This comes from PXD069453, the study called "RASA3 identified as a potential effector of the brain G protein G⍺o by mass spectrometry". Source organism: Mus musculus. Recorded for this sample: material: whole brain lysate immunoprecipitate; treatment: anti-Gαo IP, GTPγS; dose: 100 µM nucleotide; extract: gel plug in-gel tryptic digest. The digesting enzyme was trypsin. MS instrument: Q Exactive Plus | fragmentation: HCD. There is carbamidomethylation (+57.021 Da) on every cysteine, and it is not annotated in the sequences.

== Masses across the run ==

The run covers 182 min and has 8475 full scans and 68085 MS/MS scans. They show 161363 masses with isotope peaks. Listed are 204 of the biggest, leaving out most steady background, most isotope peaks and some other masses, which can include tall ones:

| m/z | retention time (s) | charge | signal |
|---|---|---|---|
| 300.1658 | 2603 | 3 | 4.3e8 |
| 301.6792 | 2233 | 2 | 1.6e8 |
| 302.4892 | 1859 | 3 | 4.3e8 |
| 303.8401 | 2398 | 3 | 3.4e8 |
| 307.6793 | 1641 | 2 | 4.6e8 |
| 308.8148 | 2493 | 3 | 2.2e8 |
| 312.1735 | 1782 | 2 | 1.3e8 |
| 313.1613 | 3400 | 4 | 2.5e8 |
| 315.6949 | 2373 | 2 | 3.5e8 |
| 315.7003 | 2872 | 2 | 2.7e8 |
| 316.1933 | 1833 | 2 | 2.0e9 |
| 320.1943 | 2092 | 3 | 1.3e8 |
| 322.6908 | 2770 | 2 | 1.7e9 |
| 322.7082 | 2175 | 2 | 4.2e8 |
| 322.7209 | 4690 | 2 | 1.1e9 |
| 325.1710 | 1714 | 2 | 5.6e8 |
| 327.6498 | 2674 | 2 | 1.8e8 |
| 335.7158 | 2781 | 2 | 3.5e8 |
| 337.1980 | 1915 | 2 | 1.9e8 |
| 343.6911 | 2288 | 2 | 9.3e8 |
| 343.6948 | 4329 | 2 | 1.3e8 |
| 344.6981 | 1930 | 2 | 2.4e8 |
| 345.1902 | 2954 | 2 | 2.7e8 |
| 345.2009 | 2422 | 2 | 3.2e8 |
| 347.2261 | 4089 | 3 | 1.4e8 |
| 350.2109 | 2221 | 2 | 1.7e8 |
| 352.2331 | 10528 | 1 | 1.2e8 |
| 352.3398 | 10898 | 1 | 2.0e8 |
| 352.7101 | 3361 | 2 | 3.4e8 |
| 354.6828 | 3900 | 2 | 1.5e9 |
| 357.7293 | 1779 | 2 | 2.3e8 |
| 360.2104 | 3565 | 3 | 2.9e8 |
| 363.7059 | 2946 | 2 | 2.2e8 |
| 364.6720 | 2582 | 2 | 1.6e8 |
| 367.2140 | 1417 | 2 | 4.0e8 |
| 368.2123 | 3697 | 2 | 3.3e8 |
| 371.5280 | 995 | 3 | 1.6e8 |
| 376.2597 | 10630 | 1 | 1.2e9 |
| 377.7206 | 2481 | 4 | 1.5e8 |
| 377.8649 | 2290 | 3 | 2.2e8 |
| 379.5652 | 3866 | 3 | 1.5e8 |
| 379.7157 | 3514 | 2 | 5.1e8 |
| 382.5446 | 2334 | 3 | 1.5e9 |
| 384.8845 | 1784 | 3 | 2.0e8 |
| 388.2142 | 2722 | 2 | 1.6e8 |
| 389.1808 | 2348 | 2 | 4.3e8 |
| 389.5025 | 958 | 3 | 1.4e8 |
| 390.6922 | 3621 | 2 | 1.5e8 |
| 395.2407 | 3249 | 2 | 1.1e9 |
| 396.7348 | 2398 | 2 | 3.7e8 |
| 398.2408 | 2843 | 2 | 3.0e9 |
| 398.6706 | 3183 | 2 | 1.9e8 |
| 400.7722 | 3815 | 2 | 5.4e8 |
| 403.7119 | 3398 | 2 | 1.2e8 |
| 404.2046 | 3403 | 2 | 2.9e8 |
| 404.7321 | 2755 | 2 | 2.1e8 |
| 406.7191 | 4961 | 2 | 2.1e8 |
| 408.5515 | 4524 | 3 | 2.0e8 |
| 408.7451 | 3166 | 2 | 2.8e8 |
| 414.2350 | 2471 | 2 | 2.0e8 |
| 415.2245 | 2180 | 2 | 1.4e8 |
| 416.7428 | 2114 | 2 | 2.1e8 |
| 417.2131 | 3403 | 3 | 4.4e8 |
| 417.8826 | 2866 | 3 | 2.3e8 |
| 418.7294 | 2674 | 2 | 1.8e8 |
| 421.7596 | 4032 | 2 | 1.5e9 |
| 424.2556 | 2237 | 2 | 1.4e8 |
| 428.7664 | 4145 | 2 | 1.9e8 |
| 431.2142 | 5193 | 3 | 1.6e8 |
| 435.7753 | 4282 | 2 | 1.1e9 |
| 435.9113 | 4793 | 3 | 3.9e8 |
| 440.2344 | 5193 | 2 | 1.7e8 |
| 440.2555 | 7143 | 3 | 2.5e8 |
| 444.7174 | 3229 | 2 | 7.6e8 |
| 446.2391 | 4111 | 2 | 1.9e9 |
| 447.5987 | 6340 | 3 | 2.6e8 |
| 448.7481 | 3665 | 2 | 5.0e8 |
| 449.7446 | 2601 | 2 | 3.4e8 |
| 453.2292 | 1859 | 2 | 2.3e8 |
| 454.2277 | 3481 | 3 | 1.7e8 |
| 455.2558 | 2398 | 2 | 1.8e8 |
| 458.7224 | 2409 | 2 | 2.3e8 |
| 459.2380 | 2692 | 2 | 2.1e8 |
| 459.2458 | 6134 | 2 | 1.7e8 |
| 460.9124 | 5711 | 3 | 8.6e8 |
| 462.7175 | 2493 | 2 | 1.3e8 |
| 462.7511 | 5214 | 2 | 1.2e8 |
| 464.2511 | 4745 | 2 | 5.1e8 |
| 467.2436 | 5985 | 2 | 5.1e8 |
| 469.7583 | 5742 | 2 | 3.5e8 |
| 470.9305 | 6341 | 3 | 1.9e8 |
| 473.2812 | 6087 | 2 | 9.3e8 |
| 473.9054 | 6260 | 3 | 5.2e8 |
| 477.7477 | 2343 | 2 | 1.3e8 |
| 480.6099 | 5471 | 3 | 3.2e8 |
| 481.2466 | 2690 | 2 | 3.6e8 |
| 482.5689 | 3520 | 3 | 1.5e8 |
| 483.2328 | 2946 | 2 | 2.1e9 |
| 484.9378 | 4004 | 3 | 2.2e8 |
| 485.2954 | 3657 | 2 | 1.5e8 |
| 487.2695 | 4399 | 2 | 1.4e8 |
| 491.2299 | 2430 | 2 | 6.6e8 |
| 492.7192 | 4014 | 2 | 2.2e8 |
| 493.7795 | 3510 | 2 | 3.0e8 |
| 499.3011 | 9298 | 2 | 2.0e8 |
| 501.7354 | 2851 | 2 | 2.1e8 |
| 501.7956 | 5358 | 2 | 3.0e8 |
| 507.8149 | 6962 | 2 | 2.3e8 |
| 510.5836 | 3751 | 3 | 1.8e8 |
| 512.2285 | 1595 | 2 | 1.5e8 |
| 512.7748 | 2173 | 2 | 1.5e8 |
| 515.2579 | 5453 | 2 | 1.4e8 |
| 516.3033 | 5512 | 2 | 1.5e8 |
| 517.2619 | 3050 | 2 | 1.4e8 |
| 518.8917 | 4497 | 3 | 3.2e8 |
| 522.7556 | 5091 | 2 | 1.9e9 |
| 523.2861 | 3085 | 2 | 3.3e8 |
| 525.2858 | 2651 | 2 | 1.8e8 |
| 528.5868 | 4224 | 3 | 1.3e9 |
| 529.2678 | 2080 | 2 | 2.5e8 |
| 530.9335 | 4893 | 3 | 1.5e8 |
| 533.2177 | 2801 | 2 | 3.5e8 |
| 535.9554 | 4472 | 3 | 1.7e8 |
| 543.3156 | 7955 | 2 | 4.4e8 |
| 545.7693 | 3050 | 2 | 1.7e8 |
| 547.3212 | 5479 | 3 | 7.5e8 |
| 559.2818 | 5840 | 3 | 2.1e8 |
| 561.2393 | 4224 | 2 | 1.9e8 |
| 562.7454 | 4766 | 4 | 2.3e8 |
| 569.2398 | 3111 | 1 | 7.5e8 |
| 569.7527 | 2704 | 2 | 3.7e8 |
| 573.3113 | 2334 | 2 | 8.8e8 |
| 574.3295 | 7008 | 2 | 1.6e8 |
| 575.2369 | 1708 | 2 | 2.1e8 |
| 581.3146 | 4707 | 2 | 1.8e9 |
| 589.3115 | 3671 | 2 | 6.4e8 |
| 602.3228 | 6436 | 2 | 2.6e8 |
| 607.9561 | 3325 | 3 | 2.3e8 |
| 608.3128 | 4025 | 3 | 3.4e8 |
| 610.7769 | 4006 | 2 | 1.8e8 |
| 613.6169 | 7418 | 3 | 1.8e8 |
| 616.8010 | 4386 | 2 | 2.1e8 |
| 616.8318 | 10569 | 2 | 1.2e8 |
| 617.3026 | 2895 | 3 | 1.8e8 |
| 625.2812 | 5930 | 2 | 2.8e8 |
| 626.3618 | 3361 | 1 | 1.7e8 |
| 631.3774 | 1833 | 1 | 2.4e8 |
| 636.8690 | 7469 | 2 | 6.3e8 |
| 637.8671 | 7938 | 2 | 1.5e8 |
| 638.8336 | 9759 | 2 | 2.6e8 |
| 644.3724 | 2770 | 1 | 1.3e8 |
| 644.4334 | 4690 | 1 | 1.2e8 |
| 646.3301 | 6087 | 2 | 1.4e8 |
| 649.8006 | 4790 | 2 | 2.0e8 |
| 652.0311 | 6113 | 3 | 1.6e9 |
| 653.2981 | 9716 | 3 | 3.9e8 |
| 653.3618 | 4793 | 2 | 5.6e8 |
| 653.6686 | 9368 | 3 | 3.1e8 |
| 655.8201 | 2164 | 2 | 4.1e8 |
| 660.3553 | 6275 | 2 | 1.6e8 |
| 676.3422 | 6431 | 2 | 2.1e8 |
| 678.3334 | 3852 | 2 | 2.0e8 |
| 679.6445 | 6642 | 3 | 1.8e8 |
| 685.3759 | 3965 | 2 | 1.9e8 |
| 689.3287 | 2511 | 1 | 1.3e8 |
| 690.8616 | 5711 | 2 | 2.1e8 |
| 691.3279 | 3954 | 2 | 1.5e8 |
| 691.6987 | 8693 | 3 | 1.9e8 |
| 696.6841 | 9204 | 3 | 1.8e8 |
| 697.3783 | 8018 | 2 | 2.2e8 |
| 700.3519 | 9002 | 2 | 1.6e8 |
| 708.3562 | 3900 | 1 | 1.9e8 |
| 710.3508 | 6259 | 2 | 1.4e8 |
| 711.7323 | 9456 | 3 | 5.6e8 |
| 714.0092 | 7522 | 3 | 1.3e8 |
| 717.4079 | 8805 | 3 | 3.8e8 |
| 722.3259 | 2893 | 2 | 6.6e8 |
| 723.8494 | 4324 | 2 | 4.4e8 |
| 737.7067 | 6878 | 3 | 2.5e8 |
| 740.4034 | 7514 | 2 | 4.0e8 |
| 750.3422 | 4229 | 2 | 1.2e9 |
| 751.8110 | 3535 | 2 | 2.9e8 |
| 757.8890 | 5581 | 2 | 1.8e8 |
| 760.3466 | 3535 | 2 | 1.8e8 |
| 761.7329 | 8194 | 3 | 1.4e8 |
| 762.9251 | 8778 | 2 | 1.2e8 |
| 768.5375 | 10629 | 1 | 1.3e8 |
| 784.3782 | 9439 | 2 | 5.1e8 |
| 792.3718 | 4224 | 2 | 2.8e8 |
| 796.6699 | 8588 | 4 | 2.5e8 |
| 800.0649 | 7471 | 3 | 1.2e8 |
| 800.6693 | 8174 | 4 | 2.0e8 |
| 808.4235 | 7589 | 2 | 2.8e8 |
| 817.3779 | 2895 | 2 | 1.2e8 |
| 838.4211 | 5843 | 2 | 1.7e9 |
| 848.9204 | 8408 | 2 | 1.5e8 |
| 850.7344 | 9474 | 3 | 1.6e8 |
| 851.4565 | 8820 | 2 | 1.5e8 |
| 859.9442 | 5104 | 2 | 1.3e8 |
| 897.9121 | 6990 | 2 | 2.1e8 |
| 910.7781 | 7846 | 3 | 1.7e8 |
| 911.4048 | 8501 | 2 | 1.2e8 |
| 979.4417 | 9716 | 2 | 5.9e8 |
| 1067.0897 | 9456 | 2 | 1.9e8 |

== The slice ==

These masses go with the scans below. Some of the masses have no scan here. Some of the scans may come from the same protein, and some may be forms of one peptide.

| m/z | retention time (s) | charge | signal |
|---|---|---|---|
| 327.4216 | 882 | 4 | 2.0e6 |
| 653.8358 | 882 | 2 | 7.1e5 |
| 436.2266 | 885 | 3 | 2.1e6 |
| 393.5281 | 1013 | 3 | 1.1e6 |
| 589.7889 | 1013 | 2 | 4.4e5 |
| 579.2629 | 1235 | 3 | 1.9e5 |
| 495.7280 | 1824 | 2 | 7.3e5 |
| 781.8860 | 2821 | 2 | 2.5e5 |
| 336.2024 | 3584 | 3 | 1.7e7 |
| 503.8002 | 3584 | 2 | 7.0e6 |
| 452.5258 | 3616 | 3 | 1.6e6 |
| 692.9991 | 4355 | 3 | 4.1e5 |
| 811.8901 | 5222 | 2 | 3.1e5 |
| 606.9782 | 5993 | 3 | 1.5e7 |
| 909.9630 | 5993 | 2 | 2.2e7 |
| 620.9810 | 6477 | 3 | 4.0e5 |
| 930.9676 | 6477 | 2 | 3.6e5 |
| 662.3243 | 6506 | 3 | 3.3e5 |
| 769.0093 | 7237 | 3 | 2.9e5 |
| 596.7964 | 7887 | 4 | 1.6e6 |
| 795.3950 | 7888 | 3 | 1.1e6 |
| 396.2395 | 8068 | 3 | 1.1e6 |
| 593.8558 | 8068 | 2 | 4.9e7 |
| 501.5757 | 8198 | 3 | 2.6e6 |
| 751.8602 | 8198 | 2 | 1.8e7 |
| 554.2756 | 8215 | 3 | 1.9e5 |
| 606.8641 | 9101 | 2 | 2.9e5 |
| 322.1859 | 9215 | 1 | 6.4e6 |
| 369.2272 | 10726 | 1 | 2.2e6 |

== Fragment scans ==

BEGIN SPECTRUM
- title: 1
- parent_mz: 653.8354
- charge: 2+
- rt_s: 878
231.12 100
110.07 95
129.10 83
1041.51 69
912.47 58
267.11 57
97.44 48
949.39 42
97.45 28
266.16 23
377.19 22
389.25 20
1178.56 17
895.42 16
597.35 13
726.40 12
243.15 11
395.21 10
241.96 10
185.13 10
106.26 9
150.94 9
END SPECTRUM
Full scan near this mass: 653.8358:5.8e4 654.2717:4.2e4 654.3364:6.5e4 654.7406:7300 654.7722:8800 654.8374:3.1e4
What each peak is:
H immonium	110.07
y_1-H2O	129.10
internal NK	243.15
b_2	266.16
internal HE	267.11
b_3-H2O	377.19
y_3	389.25
b_3	395.21
y_5	597.35
y_6	726.40
y_7	912.47
y_8	1041.51
y_9	1178.56
Putative IDs: {"KHEWEAHNKK": 0.99}

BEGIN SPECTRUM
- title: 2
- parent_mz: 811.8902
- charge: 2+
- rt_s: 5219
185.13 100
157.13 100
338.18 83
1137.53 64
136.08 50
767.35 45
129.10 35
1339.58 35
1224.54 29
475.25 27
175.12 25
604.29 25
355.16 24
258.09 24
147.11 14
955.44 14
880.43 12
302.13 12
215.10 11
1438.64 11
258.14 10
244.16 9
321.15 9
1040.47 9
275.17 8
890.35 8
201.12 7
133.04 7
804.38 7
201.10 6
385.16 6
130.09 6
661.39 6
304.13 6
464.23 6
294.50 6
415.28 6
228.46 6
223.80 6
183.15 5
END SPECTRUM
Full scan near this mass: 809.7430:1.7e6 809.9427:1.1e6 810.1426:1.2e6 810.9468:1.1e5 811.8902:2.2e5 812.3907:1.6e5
What each peak is:
y_1-H2O	129.10
y_1-NH3	130.09
C(cam) immonium	133.04
Y immonium	136.08
y_1	147.11
a_2	157.13
b_2	185.13
internal VD	215.10
internal PC	258.09
y_2-NH3	258.14
y_2	275.17
internal VDS	302.13
y_4	475.25
y_5	604.29
y_6	767.35
y_7	880.43
y_8	1040.47
y_9	1137.53
y_10	1224.54
y_11	1339.58
y_12	1438.64
Putative IDs: {"AIVDSPCIYEAEQK": 0.99}

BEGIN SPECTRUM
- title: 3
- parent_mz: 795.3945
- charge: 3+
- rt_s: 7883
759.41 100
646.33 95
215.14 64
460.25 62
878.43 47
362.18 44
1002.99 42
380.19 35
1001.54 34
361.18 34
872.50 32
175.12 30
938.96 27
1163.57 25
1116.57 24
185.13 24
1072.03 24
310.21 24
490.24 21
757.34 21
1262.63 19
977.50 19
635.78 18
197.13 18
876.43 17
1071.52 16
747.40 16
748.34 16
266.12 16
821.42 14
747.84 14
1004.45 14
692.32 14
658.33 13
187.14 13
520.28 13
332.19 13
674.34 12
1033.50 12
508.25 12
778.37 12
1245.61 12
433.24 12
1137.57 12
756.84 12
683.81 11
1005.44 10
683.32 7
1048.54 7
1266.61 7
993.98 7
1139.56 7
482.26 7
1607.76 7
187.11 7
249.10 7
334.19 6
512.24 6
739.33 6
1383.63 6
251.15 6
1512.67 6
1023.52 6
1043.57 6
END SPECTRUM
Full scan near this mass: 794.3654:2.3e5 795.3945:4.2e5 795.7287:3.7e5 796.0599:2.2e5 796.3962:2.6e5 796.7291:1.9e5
What each peak is:
y_1	175.12
a_2	215.14
internal IH	251.15
internal HQ	266.12
y_3	361.18
b_3-H2O	362.18
b_3	380.19
y_4	460.25
b_4-H2O	490.24
b_4	508.25
y_5	646.33
b_11-H2O^2+	683.32
b_11-NH3^2+	683.81
b_11^2+	692.32
b_12-H2O^2+	747.84
b_12-H2O^2+ 13C	748.34
b_12^2+	756.84
b_12^2+ 13C	757.34
y_6	759.41
y_7	872.50
y_15^2+	938.96
y_16-H2O^2+	993.98
y_8	1001.54
y_16^2+	1002.99
y_17^2+	1071.52
y_9	1116.57
b_9	1139.56
y_10	1245.61
b_11	1383.63
b_12	1512.67
b_13-H2O	1607.76
Putative IDs: {"EIHQFNRDVEDEILWVGER": 0.99}

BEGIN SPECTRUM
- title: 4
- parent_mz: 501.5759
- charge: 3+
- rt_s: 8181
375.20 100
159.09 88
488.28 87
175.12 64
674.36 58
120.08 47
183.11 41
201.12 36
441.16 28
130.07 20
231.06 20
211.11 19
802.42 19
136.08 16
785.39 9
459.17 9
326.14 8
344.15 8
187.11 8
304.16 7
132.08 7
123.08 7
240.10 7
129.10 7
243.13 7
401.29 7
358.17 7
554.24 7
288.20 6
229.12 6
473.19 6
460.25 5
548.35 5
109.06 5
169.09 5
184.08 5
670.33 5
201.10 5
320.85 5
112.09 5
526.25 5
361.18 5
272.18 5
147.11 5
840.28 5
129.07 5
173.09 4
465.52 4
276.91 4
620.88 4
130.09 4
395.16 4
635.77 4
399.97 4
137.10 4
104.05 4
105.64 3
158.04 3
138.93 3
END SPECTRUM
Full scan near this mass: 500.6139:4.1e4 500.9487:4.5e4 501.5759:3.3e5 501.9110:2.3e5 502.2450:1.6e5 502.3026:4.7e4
What each peak is:
R-NH3 immonium	112.09
W immonium	159.09
y_1	175.12
a_2	201.12
b_2-H2O	211.11
b_2	229.12
internal DD	231.06
internal LE	243.13
y_2	304.16
b_3-H2O	326.14
b_3	344.15
y_3-NH3	358.17
y_3	375.20
b_4-H2O	441.16
b_4	459.17
internal DDLE	473.19
y_4	488.28
y_5	674.36
y_6-NH3	785.39
y_6	802.42
Putative IDs: {"EVDDLEQWIAER": 0.99}

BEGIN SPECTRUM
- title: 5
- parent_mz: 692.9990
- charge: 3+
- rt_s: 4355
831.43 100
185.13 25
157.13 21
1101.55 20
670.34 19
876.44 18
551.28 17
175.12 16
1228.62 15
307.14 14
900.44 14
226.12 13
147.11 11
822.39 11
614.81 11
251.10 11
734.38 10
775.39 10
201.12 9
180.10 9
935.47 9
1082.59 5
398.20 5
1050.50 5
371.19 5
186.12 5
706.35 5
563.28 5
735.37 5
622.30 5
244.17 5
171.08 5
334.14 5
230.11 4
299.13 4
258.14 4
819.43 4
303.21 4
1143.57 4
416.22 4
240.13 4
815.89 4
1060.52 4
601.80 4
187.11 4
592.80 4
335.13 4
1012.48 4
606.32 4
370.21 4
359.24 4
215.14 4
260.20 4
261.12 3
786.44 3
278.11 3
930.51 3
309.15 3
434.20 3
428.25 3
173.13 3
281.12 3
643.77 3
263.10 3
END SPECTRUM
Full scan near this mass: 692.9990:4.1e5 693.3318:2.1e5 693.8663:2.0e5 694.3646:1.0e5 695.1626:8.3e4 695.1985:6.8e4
What each peak is:
a_2	157.13
y_1	175.12
b_2	185.13
internal PSN-H2O	281.12
internal PSN	299.13
y_2	303.21
internal AFD	334.14
internal PSNV	398.20
y_8^2+	416.22
y_12^2+	614.81
y_7	734.38
y_16^2+	815.89
y_8	831.43
y_9	930.51
y_12	1228.62
Putative IDs: {"IAFDAESDPSNVPGSGTEKR": 0.90}
Looks chimeric with: ALTPQTAETDAIR/2 at m/z 693.87, with y_3 359.24, y_7 775.39, y_8 876.44, y_10 1101.55

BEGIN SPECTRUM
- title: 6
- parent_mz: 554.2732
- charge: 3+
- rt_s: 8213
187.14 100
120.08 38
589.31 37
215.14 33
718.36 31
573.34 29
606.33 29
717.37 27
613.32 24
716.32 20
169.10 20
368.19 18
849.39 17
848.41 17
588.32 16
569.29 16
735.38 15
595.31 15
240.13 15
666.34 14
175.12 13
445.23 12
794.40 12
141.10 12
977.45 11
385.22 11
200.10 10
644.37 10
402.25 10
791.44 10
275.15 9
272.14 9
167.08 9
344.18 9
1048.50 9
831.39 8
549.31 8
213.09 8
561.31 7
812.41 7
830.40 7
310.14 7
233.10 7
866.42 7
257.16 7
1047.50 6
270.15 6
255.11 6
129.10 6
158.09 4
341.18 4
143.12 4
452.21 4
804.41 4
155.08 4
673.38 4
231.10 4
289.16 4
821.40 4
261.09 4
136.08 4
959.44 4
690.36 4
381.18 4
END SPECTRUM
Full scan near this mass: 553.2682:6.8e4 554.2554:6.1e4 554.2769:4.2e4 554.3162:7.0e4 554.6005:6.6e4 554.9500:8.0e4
What each peak is:
F immonium	120.08
internal PA-CO	141.10
y_1-NH3	158.09
internal PA	169.10
y_1	175.12
a_2	187.14
internal ET-H2O	213.09
b_2	215.14
internal ET	231.10
internal ME-CO	233.10
internal PAA	240.13
internal ME	261.09
internal TPA	270.15
y_2-NH3	272.14
y_2	289.16
internal TPAA	341.18
b_3	344.18
y_6^2+	368.19
y_3-NH3	385.22
y_3	402.25
b_4	445.23
y_4	549.31
y_5-NH3	589.31
b_6-H2O	595.31
y_5	606.33
b_6	613.32
b_7-H2O	666.34
y_6-H2O	717.37
y_6-NH3	718.36
y_6	735.38
y_7-H2O	848.41
y_7-NH3	849.39
y_7	866.42
y_8-H2O	959.44
y_8	977.45
y_9	1048.50
Putative IDs: {"TLETPAAQ(-17.03)MEGFLNR": 0.35, "TLETPAAQMEGFLN(-17.03)R": 0.10}

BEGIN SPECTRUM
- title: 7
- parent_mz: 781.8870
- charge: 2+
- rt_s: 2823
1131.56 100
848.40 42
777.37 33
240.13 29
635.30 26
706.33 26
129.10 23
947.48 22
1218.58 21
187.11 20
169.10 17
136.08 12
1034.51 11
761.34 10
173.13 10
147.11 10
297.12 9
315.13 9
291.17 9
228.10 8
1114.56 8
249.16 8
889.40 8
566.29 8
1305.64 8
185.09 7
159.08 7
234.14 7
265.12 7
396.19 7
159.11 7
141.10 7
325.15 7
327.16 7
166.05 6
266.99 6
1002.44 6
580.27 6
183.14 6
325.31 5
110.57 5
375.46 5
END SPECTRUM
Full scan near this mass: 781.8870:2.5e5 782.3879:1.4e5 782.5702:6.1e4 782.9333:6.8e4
What each peak is:
y_1-H2O	129.10
y_1	147.11
internal SA	159.08
a_2	159.11
b_2-H2O	169.10
internal SP	185.09
b_2	187.11
y_2	234.14
b_3-H2O	240.13
internal QAD	315.13
b_4-H2O	327.16
y_12^2+	566.29
y_6	635.30
y_7	706.33
y_8	777.37
y_9	848.40
y_10	947.48
y_11	1034.51
y_12	1131.56
y_13	1218.58
Putative IDs: {"VSASSPSVAAASQADSK": 0.99}

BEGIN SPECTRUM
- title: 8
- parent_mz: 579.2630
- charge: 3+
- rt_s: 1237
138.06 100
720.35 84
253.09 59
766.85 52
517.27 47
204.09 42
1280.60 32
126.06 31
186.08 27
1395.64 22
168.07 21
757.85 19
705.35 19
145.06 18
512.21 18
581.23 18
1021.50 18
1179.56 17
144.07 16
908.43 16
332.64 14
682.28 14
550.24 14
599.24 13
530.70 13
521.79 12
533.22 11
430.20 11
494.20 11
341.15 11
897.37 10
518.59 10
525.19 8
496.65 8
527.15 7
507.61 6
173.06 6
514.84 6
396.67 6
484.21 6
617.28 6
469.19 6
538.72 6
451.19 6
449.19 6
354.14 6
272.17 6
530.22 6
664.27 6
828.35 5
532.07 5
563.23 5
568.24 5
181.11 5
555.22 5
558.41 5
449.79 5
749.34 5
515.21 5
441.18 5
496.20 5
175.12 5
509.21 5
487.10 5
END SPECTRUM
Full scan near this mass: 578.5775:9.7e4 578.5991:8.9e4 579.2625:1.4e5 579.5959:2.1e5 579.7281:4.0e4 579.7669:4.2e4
What each peak is:
ox HexNAc fragment	138.06
ox HexNAc fragment	144.07
ox HexNAc-2H2O	168.07
y_1	175.12
ox HexNAc-H2O	186.08
ox HexNAc	204.09
b_2	253.09
b_3	354.14
b_4	441.18
b_9-H2O^2+	449.19
b_5-H2O	494.20
b_5	512.21
y_5	517.27
b_6-H2O	581.23
b_6	599.24
b_7-H2O	682.28
y_7	705.35
Y0^2+	766.85
b_8	828.35
b_9-H2O	897.37
y_10	1021.50
y_12	1179.56
y_13	1280.60
y_14	1395.64
Putative IDs: {"HDTSASTQSTPASSR + O-linked sugar of composition HexNAc1 (+203.079 Da) (site open)": 0.90}

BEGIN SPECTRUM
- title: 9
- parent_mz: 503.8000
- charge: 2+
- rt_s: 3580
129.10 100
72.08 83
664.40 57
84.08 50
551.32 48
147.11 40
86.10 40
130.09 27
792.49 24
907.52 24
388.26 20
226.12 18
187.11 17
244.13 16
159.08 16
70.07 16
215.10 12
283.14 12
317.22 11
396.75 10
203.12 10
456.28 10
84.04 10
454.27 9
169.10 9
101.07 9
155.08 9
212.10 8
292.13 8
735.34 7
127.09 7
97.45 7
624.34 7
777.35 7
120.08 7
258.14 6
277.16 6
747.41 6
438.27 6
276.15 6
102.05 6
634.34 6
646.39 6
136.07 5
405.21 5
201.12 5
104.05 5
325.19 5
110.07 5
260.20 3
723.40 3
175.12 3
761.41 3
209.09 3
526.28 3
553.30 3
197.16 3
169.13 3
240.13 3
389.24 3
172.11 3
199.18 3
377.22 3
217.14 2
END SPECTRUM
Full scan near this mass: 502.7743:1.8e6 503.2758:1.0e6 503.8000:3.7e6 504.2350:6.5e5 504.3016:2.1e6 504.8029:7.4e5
What each peak is:
V immonium	72.08
K-NH3 immonium	84.08
L/I immonium	86.10
y_1-H2O	129.10
y_1-NH3	130.09
Y immonium	136.07
y_1	147.11
a_2	187.11
b_2	215.10
internal DK	244.13
y_2	260.20
internal LY	277.16
internal YAG	292.13
y_3	317.22
b_3-H2O	325.19
y_4	388.26
y_7^2+	396.75
internal LYAG	405.21
b_4-H2O	438.27
y_8^2+	454.27
b_4	456.28
y_5	551.32
y_6	664.40
b_7	747.41
y_7	792.49
y_8	907.52
Putative IDs: {"VDKLYAGLK": 0.99}

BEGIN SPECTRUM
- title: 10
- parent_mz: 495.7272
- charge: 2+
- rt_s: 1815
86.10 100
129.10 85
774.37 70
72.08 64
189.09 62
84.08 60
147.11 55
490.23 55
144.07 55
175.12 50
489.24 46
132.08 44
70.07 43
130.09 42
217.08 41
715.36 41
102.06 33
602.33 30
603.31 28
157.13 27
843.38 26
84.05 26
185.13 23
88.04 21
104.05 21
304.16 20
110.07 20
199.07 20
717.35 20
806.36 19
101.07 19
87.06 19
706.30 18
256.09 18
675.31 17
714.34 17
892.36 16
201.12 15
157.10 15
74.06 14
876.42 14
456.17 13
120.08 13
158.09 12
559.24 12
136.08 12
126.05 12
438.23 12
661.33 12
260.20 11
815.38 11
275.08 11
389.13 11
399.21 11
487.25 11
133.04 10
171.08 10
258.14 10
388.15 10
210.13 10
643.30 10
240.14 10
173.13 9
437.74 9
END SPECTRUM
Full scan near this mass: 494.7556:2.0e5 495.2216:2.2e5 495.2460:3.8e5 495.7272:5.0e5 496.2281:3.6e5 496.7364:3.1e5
What each peak is:
T immonium	74.06
E-H2O immonium	84.05
L/I immonium	86.10
a_1	88.04
Q immonium	101.07
E immonium	102.06
y_1-NH3	158.09
y_1	175.12
a_2	189.09
b_2-H2O	199.07
b_2	217.08
b_3-H2O	256.09
y_2	304.16
b_4	389.13
y_4	489.24
b_6	559.24
y_5	602.33
y_6	717.35
y_7	774.37
Putative IDs: {"DTGN(+0.98)IGQER": 0.60, "DTGNIGQ(+0.98)ER": 0.35}

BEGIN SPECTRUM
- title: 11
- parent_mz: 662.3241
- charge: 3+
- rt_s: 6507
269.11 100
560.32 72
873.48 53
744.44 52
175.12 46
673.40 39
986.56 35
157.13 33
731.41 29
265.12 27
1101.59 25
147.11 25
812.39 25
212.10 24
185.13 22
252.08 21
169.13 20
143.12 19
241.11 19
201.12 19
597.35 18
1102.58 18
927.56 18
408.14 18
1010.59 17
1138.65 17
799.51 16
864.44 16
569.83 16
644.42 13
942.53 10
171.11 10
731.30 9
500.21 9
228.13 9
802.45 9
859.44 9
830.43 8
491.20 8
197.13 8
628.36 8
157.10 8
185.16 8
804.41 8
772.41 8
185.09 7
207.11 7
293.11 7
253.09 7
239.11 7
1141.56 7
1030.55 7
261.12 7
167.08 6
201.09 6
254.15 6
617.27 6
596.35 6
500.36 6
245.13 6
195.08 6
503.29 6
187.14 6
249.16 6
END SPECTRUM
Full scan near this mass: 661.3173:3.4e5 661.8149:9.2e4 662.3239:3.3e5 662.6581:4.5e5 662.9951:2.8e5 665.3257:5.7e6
What each peak is:
internal LG-CO	143.12
internal AL-CO	157.13
internal LG	171.11
y_1	175.12
internal AL	185.13
internal Q(+0.98)A	201.09
internal QV	228.13
internal HT	239.11
a_2	241.11
internal HD	253.09
b_2	269.11
b_8-H2O^2+	491.20
b_8^2+	500.21
y_4	503.29
y_5	560.32
y_6	673.40
y_7	744.44
y_8	873.48
y_9	986.56
y_10	1101.59
Putative IDs: {"MHTTFEHDIQ(+0.98)ALGTQVR": 0.99}

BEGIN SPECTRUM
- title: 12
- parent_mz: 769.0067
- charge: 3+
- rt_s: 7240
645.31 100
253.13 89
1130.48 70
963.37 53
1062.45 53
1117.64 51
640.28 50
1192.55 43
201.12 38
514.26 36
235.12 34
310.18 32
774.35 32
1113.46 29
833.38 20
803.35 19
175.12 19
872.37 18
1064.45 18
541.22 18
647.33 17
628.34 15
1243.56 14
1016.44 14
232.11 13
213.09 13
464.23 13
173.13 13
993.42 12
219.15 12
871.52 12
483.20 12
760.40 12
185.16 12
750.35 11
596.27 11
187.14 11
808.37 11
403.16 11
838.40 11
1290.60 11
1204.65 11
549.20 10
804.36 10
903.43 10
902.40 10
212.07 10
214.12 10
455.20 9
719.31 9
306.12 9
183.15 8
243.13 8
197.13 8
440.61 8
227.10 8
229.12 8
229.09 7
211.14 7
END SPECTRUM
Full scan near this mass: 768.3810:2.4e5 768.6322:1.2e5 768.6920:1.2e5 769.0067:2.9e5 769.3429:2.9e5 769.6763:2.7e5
What each peak is:
internal NV	214.12
internal NN	229.09
y_2	310.18
y_4	514.26
b_4	541.22
b_5	640.28
y_5	645.31
y_6	774.35
b_6	803.35
y_13^2+	833.38
y_7	902.40
b_7	963.37
y_8	1016.44
b_8	1062.45
y_9-NH3	1113.46
y_9	1130.48
y_10	1243.56
Putative IDs: {"SW(+15.99)HNVYCVINNQEMGFYK": 0.70}

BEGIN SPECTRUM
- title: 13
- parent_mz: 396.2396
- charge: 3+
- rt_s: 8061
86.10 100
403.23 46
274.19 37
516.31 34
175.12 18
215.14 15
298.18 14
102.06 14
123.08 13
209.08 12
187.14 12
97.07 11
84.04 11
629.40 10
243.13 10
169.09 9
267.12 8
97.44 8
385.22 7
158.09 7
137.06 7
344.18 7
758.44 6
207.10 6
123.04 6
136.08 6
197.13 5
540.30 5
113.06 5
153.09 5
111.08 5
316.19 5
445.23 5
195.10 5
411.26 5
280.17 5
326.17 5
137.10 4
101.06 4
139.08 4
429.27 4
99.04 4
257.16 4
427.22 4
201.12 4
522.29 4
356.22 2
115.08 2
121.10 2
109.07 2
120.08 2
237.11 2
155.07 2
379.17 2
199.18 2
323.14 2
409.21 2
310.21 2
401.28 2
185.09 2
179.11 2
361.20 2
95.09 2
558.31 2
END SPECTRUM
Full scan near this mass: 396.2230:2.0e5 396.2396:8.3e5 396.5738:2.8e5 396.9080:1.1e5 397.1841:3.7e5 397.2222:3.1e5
What each peak is:
E-H2O immonium	84.04
L/I immonium	86.10
E immonium	102.06
y_1-NH3	158.09
y_1	175.12
a_2	187.14
b_2-H2O	197.13
b_2	215.14
internal LE	243.13
y_2-NH3	257.16
y_2	274.19
b_3-H2O	298.18
b_3	316.19
internal TLE-H2O	326.17
internal TLE	344.18
internal LEL	356.22
y_3-H2O	385.22
a_4	401.28
y_3	403.23
b_4-H2O	411.26
b_4	429.27
internal TTLE	445.23
y_4	516.31
b_5-H2O	540.30
b_5	558.31
y_5	629.40
y_6	758.44
Putative IDs: {"LTTLELLEVR": 0.99}

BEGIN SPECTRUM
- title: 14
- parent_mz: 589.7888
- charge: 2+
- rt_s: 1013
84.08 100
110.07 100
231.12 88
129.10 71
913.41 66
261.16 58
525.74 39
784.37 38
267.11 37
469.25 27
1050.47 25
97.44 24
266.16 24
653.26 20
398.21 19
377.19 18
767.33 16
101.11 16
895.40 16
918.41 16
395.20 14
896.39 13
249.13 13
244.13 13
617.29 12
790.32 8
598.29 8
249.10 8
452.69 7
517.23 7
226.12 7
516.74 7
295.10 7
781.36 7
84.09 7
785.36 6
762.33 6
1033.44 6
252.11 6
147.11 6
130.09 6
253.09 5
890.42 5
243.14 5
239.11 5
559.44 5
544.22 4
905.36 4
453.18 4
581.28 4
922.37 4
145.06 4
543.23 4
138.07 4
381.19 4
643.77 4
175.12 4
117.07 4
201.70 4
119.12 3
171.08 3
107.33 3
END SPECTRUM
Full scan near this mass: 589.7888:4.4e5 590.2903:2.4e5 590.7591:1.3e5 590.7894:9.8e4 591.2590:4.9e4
Against scan 1, this peptide measures about 128.09 Da lighter. The peaks in common include scan 1's b_2 and b_3. Shifted by that mass: that scan's y_3 to 261.16 (y_2 here), y_5 to 469.25 (y_4 here), y_6 to 598.29 (y_5 here), y_7 to 784.37 (y_6 here), y_8 to 913.41 (y_7 here).
What each peak is:
K-NH3 immonium	84.08
a_1	101.11
H immonium	110.07
y_1-H2O	129.10
y_1-NH3	130.09
y_1	147.11
internal HE-CO	239.11
y_2-H2O	243.14
y_2-NH3	244.13
internal HE-H2O	249.10
b_2-NH3	249.13
internal HN	252.11
y_2	261.16
b_2	266.16
internal HE	267.11
b_3-H2O	377.19
y_3-NH3	381.19
b_3	395.20
y_3	398.21
y_4	469.25
b_8^2+	516.74
y_8-NH3^2+	517.23
y_8^2+	525.74
b_4	581.28
y_5	598.29
b_6	781.36
y_6	784.37
a_7	890.42
y_7-H2O	895.40
y_7-NH3	896.39
y_7	913.41
b_7	918.41
y_8-NH3	1033.44
y_8	1050.47
Putative IDs: {"KHEWEAHNK": 0.99}

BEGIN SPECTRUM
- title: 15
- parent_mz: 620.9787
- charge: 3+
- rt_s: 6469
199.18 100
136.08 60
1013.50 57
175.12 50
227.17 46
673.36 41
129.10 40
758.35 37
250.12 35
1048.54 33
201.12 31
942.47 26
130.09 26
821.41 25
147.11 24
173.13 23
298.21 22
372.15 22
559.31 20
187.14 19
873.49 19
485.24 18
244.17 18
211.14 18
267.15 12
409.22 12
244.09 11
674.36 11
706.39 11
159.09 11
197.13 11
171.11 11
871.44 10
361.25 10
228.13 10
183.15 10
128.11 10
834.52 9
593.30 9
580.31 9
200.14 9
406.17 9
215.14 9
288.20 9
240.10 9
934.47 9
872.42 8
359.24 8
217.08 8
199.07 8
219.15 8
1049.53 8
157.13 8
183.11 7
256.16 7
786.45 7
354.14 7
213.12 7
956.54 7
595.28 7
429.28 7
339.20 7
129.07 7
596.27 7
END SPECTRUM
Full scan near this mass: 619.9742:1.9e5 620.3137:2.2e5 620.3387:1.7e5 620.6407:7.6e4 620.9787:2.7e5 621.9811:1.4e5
What each peak is:
y_1	175.12
b_2-H2O	240.10
y_2	288.20
b_3-H2O	354.14
y_3	359.24
b_3	372.15
b_4	485.24
y_5	559.31
b_5-H2O	580.31
y_6	673.36
y_7	786.45
y_8	873.49
Putative IDs: {"(+42.01)-SQNIITDSSSLNAEAIR": 0.85}

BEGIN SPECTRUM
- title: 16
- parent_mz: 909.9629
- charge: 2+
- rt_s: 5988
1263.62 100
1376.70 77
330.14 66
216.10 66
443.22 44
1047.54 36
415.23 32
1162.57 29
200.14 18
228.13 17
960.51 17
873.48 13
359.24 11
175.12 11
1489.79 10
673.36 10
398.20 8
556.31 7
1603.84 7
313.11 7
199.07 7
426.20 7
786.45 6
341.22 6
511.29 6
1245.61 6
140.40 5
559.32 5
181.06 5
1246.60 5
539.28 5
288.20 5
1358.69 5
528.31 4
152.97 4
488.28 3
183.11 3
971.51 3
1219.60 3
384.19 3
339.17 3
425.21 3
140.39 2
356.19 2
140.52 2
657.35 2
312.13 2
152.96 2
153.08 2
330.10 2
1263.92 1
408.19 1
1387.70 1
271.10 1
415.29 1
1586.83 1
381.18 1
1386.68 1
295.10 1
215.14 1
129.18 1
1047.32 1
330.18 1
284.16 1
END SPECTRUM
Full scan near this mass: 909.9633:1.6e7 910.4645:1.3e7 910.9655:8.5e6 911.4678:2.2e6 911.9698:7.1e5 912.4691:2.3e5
Against scan 15, the neutral mass is about 42.00 Da lighter. The peaks in common include scan 15's y_1, y_2, y_3, y_5, y_6, y_7 and y_8. Moved by the same mass: scan 15's b_3 to 330.14, b_4 to 443.22.
What each peak is:
y_1	175.12
b_2-NH3	199.07
internal NI-CO	200.14
internal IT	215.14
b_2	216.10
internal NI	228.13
y_2	288.20
b_3-H2O	312.13
b_3-NH3	313.11
b_3	330.14
internal NII	341.22
internal QNI	356.19
y_3	359.24
a_4	415.23
b_4-H2O	425.21
b_4-NH3	426.20
b_4	443.22
y_4	488.28
a_5	528.31
b_5-NH3	539.28
b_5	556.31
y_5	559.32
y_6	673.36
y_7	786.45
y_8	873.48
y_9	960.51
y_10	1047.54
y_11	1162.57
y_12-H2O	1245.61
y_12-NH3	1246.60
y_12	1263.62
y_13-H2O	1358.69
y_13	1376.70
y_14	1489.79
y_15	1603.84
Putative IDs: {"SQNIITDSSSLNAEAIR": 0.99}

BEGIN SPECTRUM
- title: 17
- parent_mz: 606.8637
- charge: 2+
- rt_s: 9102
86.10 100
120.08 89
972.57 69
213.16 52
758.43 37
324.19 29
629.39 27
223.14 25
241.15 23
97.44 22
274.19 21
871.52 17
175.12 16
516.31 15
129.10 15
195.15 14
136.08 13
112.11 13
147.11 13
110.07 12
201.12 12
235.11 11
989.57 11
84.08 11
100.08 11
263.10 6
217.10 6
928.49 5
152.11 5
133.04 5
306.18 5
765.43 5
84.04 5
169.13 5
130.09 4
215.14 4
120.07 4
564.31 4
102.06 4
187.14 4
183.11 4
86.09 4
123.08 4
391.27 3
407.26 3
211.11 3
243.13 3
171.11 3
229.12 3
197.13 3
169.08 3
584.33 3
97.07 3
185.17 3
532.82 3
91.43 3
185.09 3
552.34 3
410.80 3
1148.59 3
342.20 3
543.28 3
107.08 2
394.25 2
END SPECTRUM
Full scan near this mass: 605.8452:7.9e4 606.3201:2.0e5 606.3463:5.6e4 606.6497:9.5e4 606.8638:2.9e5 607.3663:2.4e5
Relative to scan 13, the neutral mass is about 26.02 Da heavier. Shared peaks include scan 13's y_1, y_2, y_4, y_5 and y_6. Shifted by that mass: scan 13's b_2 to 241.15, b_3 to 342.20, b_5 to 584.33.
What each peak is:
E-H2O immonium	84.04
L/I immonium	86.10
E immonium	102.06
a_1	112.11
y_1	175.12
internal TL-CO	187.14
internal TL-H2O	197.13
internal EV-CO	201.12
internal EV-H2O	211.11
a_2	213.16
internal TL	215.14
b_2-H2O	223.14
internal EV	229.12
b_2	241.15
internal LE	243.13
y_2	274.19
b_3-H2O	324.19
b_3	342.20
y_4	516.31
b_5	584.33
y_5	629.39
y_6	758.43
y_7	871.52
y_8	972.57
Putative IDs: {"(+26.02)-LTTLELLEVR": 0.80}

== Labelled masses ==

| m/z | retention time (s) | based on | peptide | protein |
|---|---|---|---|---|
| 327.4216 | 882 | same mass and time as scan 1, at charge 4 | KHEWEAHNKK | Sptbn1 |
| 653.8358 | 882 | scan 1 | KHEWEAHNKK | Sptbn1 |
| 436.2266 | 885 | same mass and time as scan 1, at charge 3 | KHEWEAHNKK | Sptbn1 |
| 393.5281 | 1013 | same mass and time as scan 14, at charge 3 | KHEWEAHNK | Sptbn1 |
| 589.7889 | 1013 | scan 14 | KHEWEAHNK | Sptbn1 |
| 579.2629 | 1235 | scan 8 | HDTSASTQSTPASSR and O-linked sugar of composition HexNAc1 (+203.079 Da), position not fixed by the fragments | Sptbn1 |
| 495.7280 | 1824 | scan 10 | DTGN(+0.98)IGQER (site uncertain) | Sptbn1 |
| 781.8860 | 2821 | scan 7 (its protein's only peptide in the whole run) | VSASSPSVAAASQADSK | Nr3c1 (rests on one peptide) |
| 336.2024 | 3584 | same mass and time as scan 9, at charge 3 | VDKLYAGLK | Sptbn1 |
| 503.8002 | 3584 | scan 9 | VDKLYAGLK | Sptbn1 |
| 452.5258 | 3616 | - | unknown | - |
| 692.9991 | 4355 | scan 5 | IAFDAESDPSNVPGSGTEKR | Elmo2 |
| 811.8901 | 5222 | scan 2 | AIVDSPCIYEAEQK | Adgrl2 |
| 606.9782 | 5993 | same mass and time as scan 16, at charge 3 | SQNIITDSSSLNAEAIR | Sptbn1 |
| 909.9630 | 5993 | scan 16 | SQNIITDSSSLNAEAIR | Sptbn1 |
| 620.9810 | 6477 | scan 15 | (+42.01)-SQNIITDSSSLNAEAIR | Sptbn1 |
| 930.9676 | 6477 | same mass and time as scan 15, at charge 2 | (+42.01)-SQNIITDSSSLNAEAIR | Sptbn1 |
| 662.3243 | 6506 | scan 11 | MHTTFEHDIQ(+0.98)ALGTQVR | Sptbn1 |
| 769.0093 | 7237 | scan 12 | SW(+15.99)HNVYCVINNQEMGFYK (uncertain) | Sptbn1, if the peptide is right |
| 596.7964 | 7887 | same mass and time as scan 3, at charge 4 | EIHQFNRDVEDEILWVGER | Sptbn1 |
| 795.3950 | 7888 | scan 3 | EIHQFNRDVEDEILWVGER | Sptbn1 |
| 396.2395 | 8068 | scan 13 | LTTLELLEVR | Sptbn1 |
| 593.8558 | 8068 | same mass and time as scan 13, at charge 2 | LTTLELLEVR | Sptbn1 |
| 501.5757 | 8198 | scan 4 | EVDDLEQWIAER | Sptbn1 |
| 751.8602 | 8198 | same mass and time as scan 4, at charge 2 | EVDDLEQWIAER | Sptbn1 |
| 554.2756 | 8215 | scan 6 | TLETPAAQ(-17.03)MEGFLNR (only a guess) | Sptbn1, if the peptide is right |
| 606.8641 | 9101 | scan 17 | (+26.02)-LTTLELLEVR (uncertain) | Sptbn1, if the peptide is right |
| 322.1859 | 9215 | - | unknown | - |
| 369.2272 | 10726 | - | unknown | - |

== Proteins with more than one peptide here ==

- Scans 1, 3, 4, 8, 9, 10, 11, 13, 14, 15 and 16: 10 peptides of Spectrin beta chain, non-erythrocytic 1 (Sptbn1, Q62261). These scans cover residues 1486-1504, 1548-1564, 1676-1684, 1706-1717, 1746-1754, 1845-1861, 2079-2088, 2206-2215 and 2310-2324 of its 2363 residues. Scans 6, 12 and 17 may belong here too.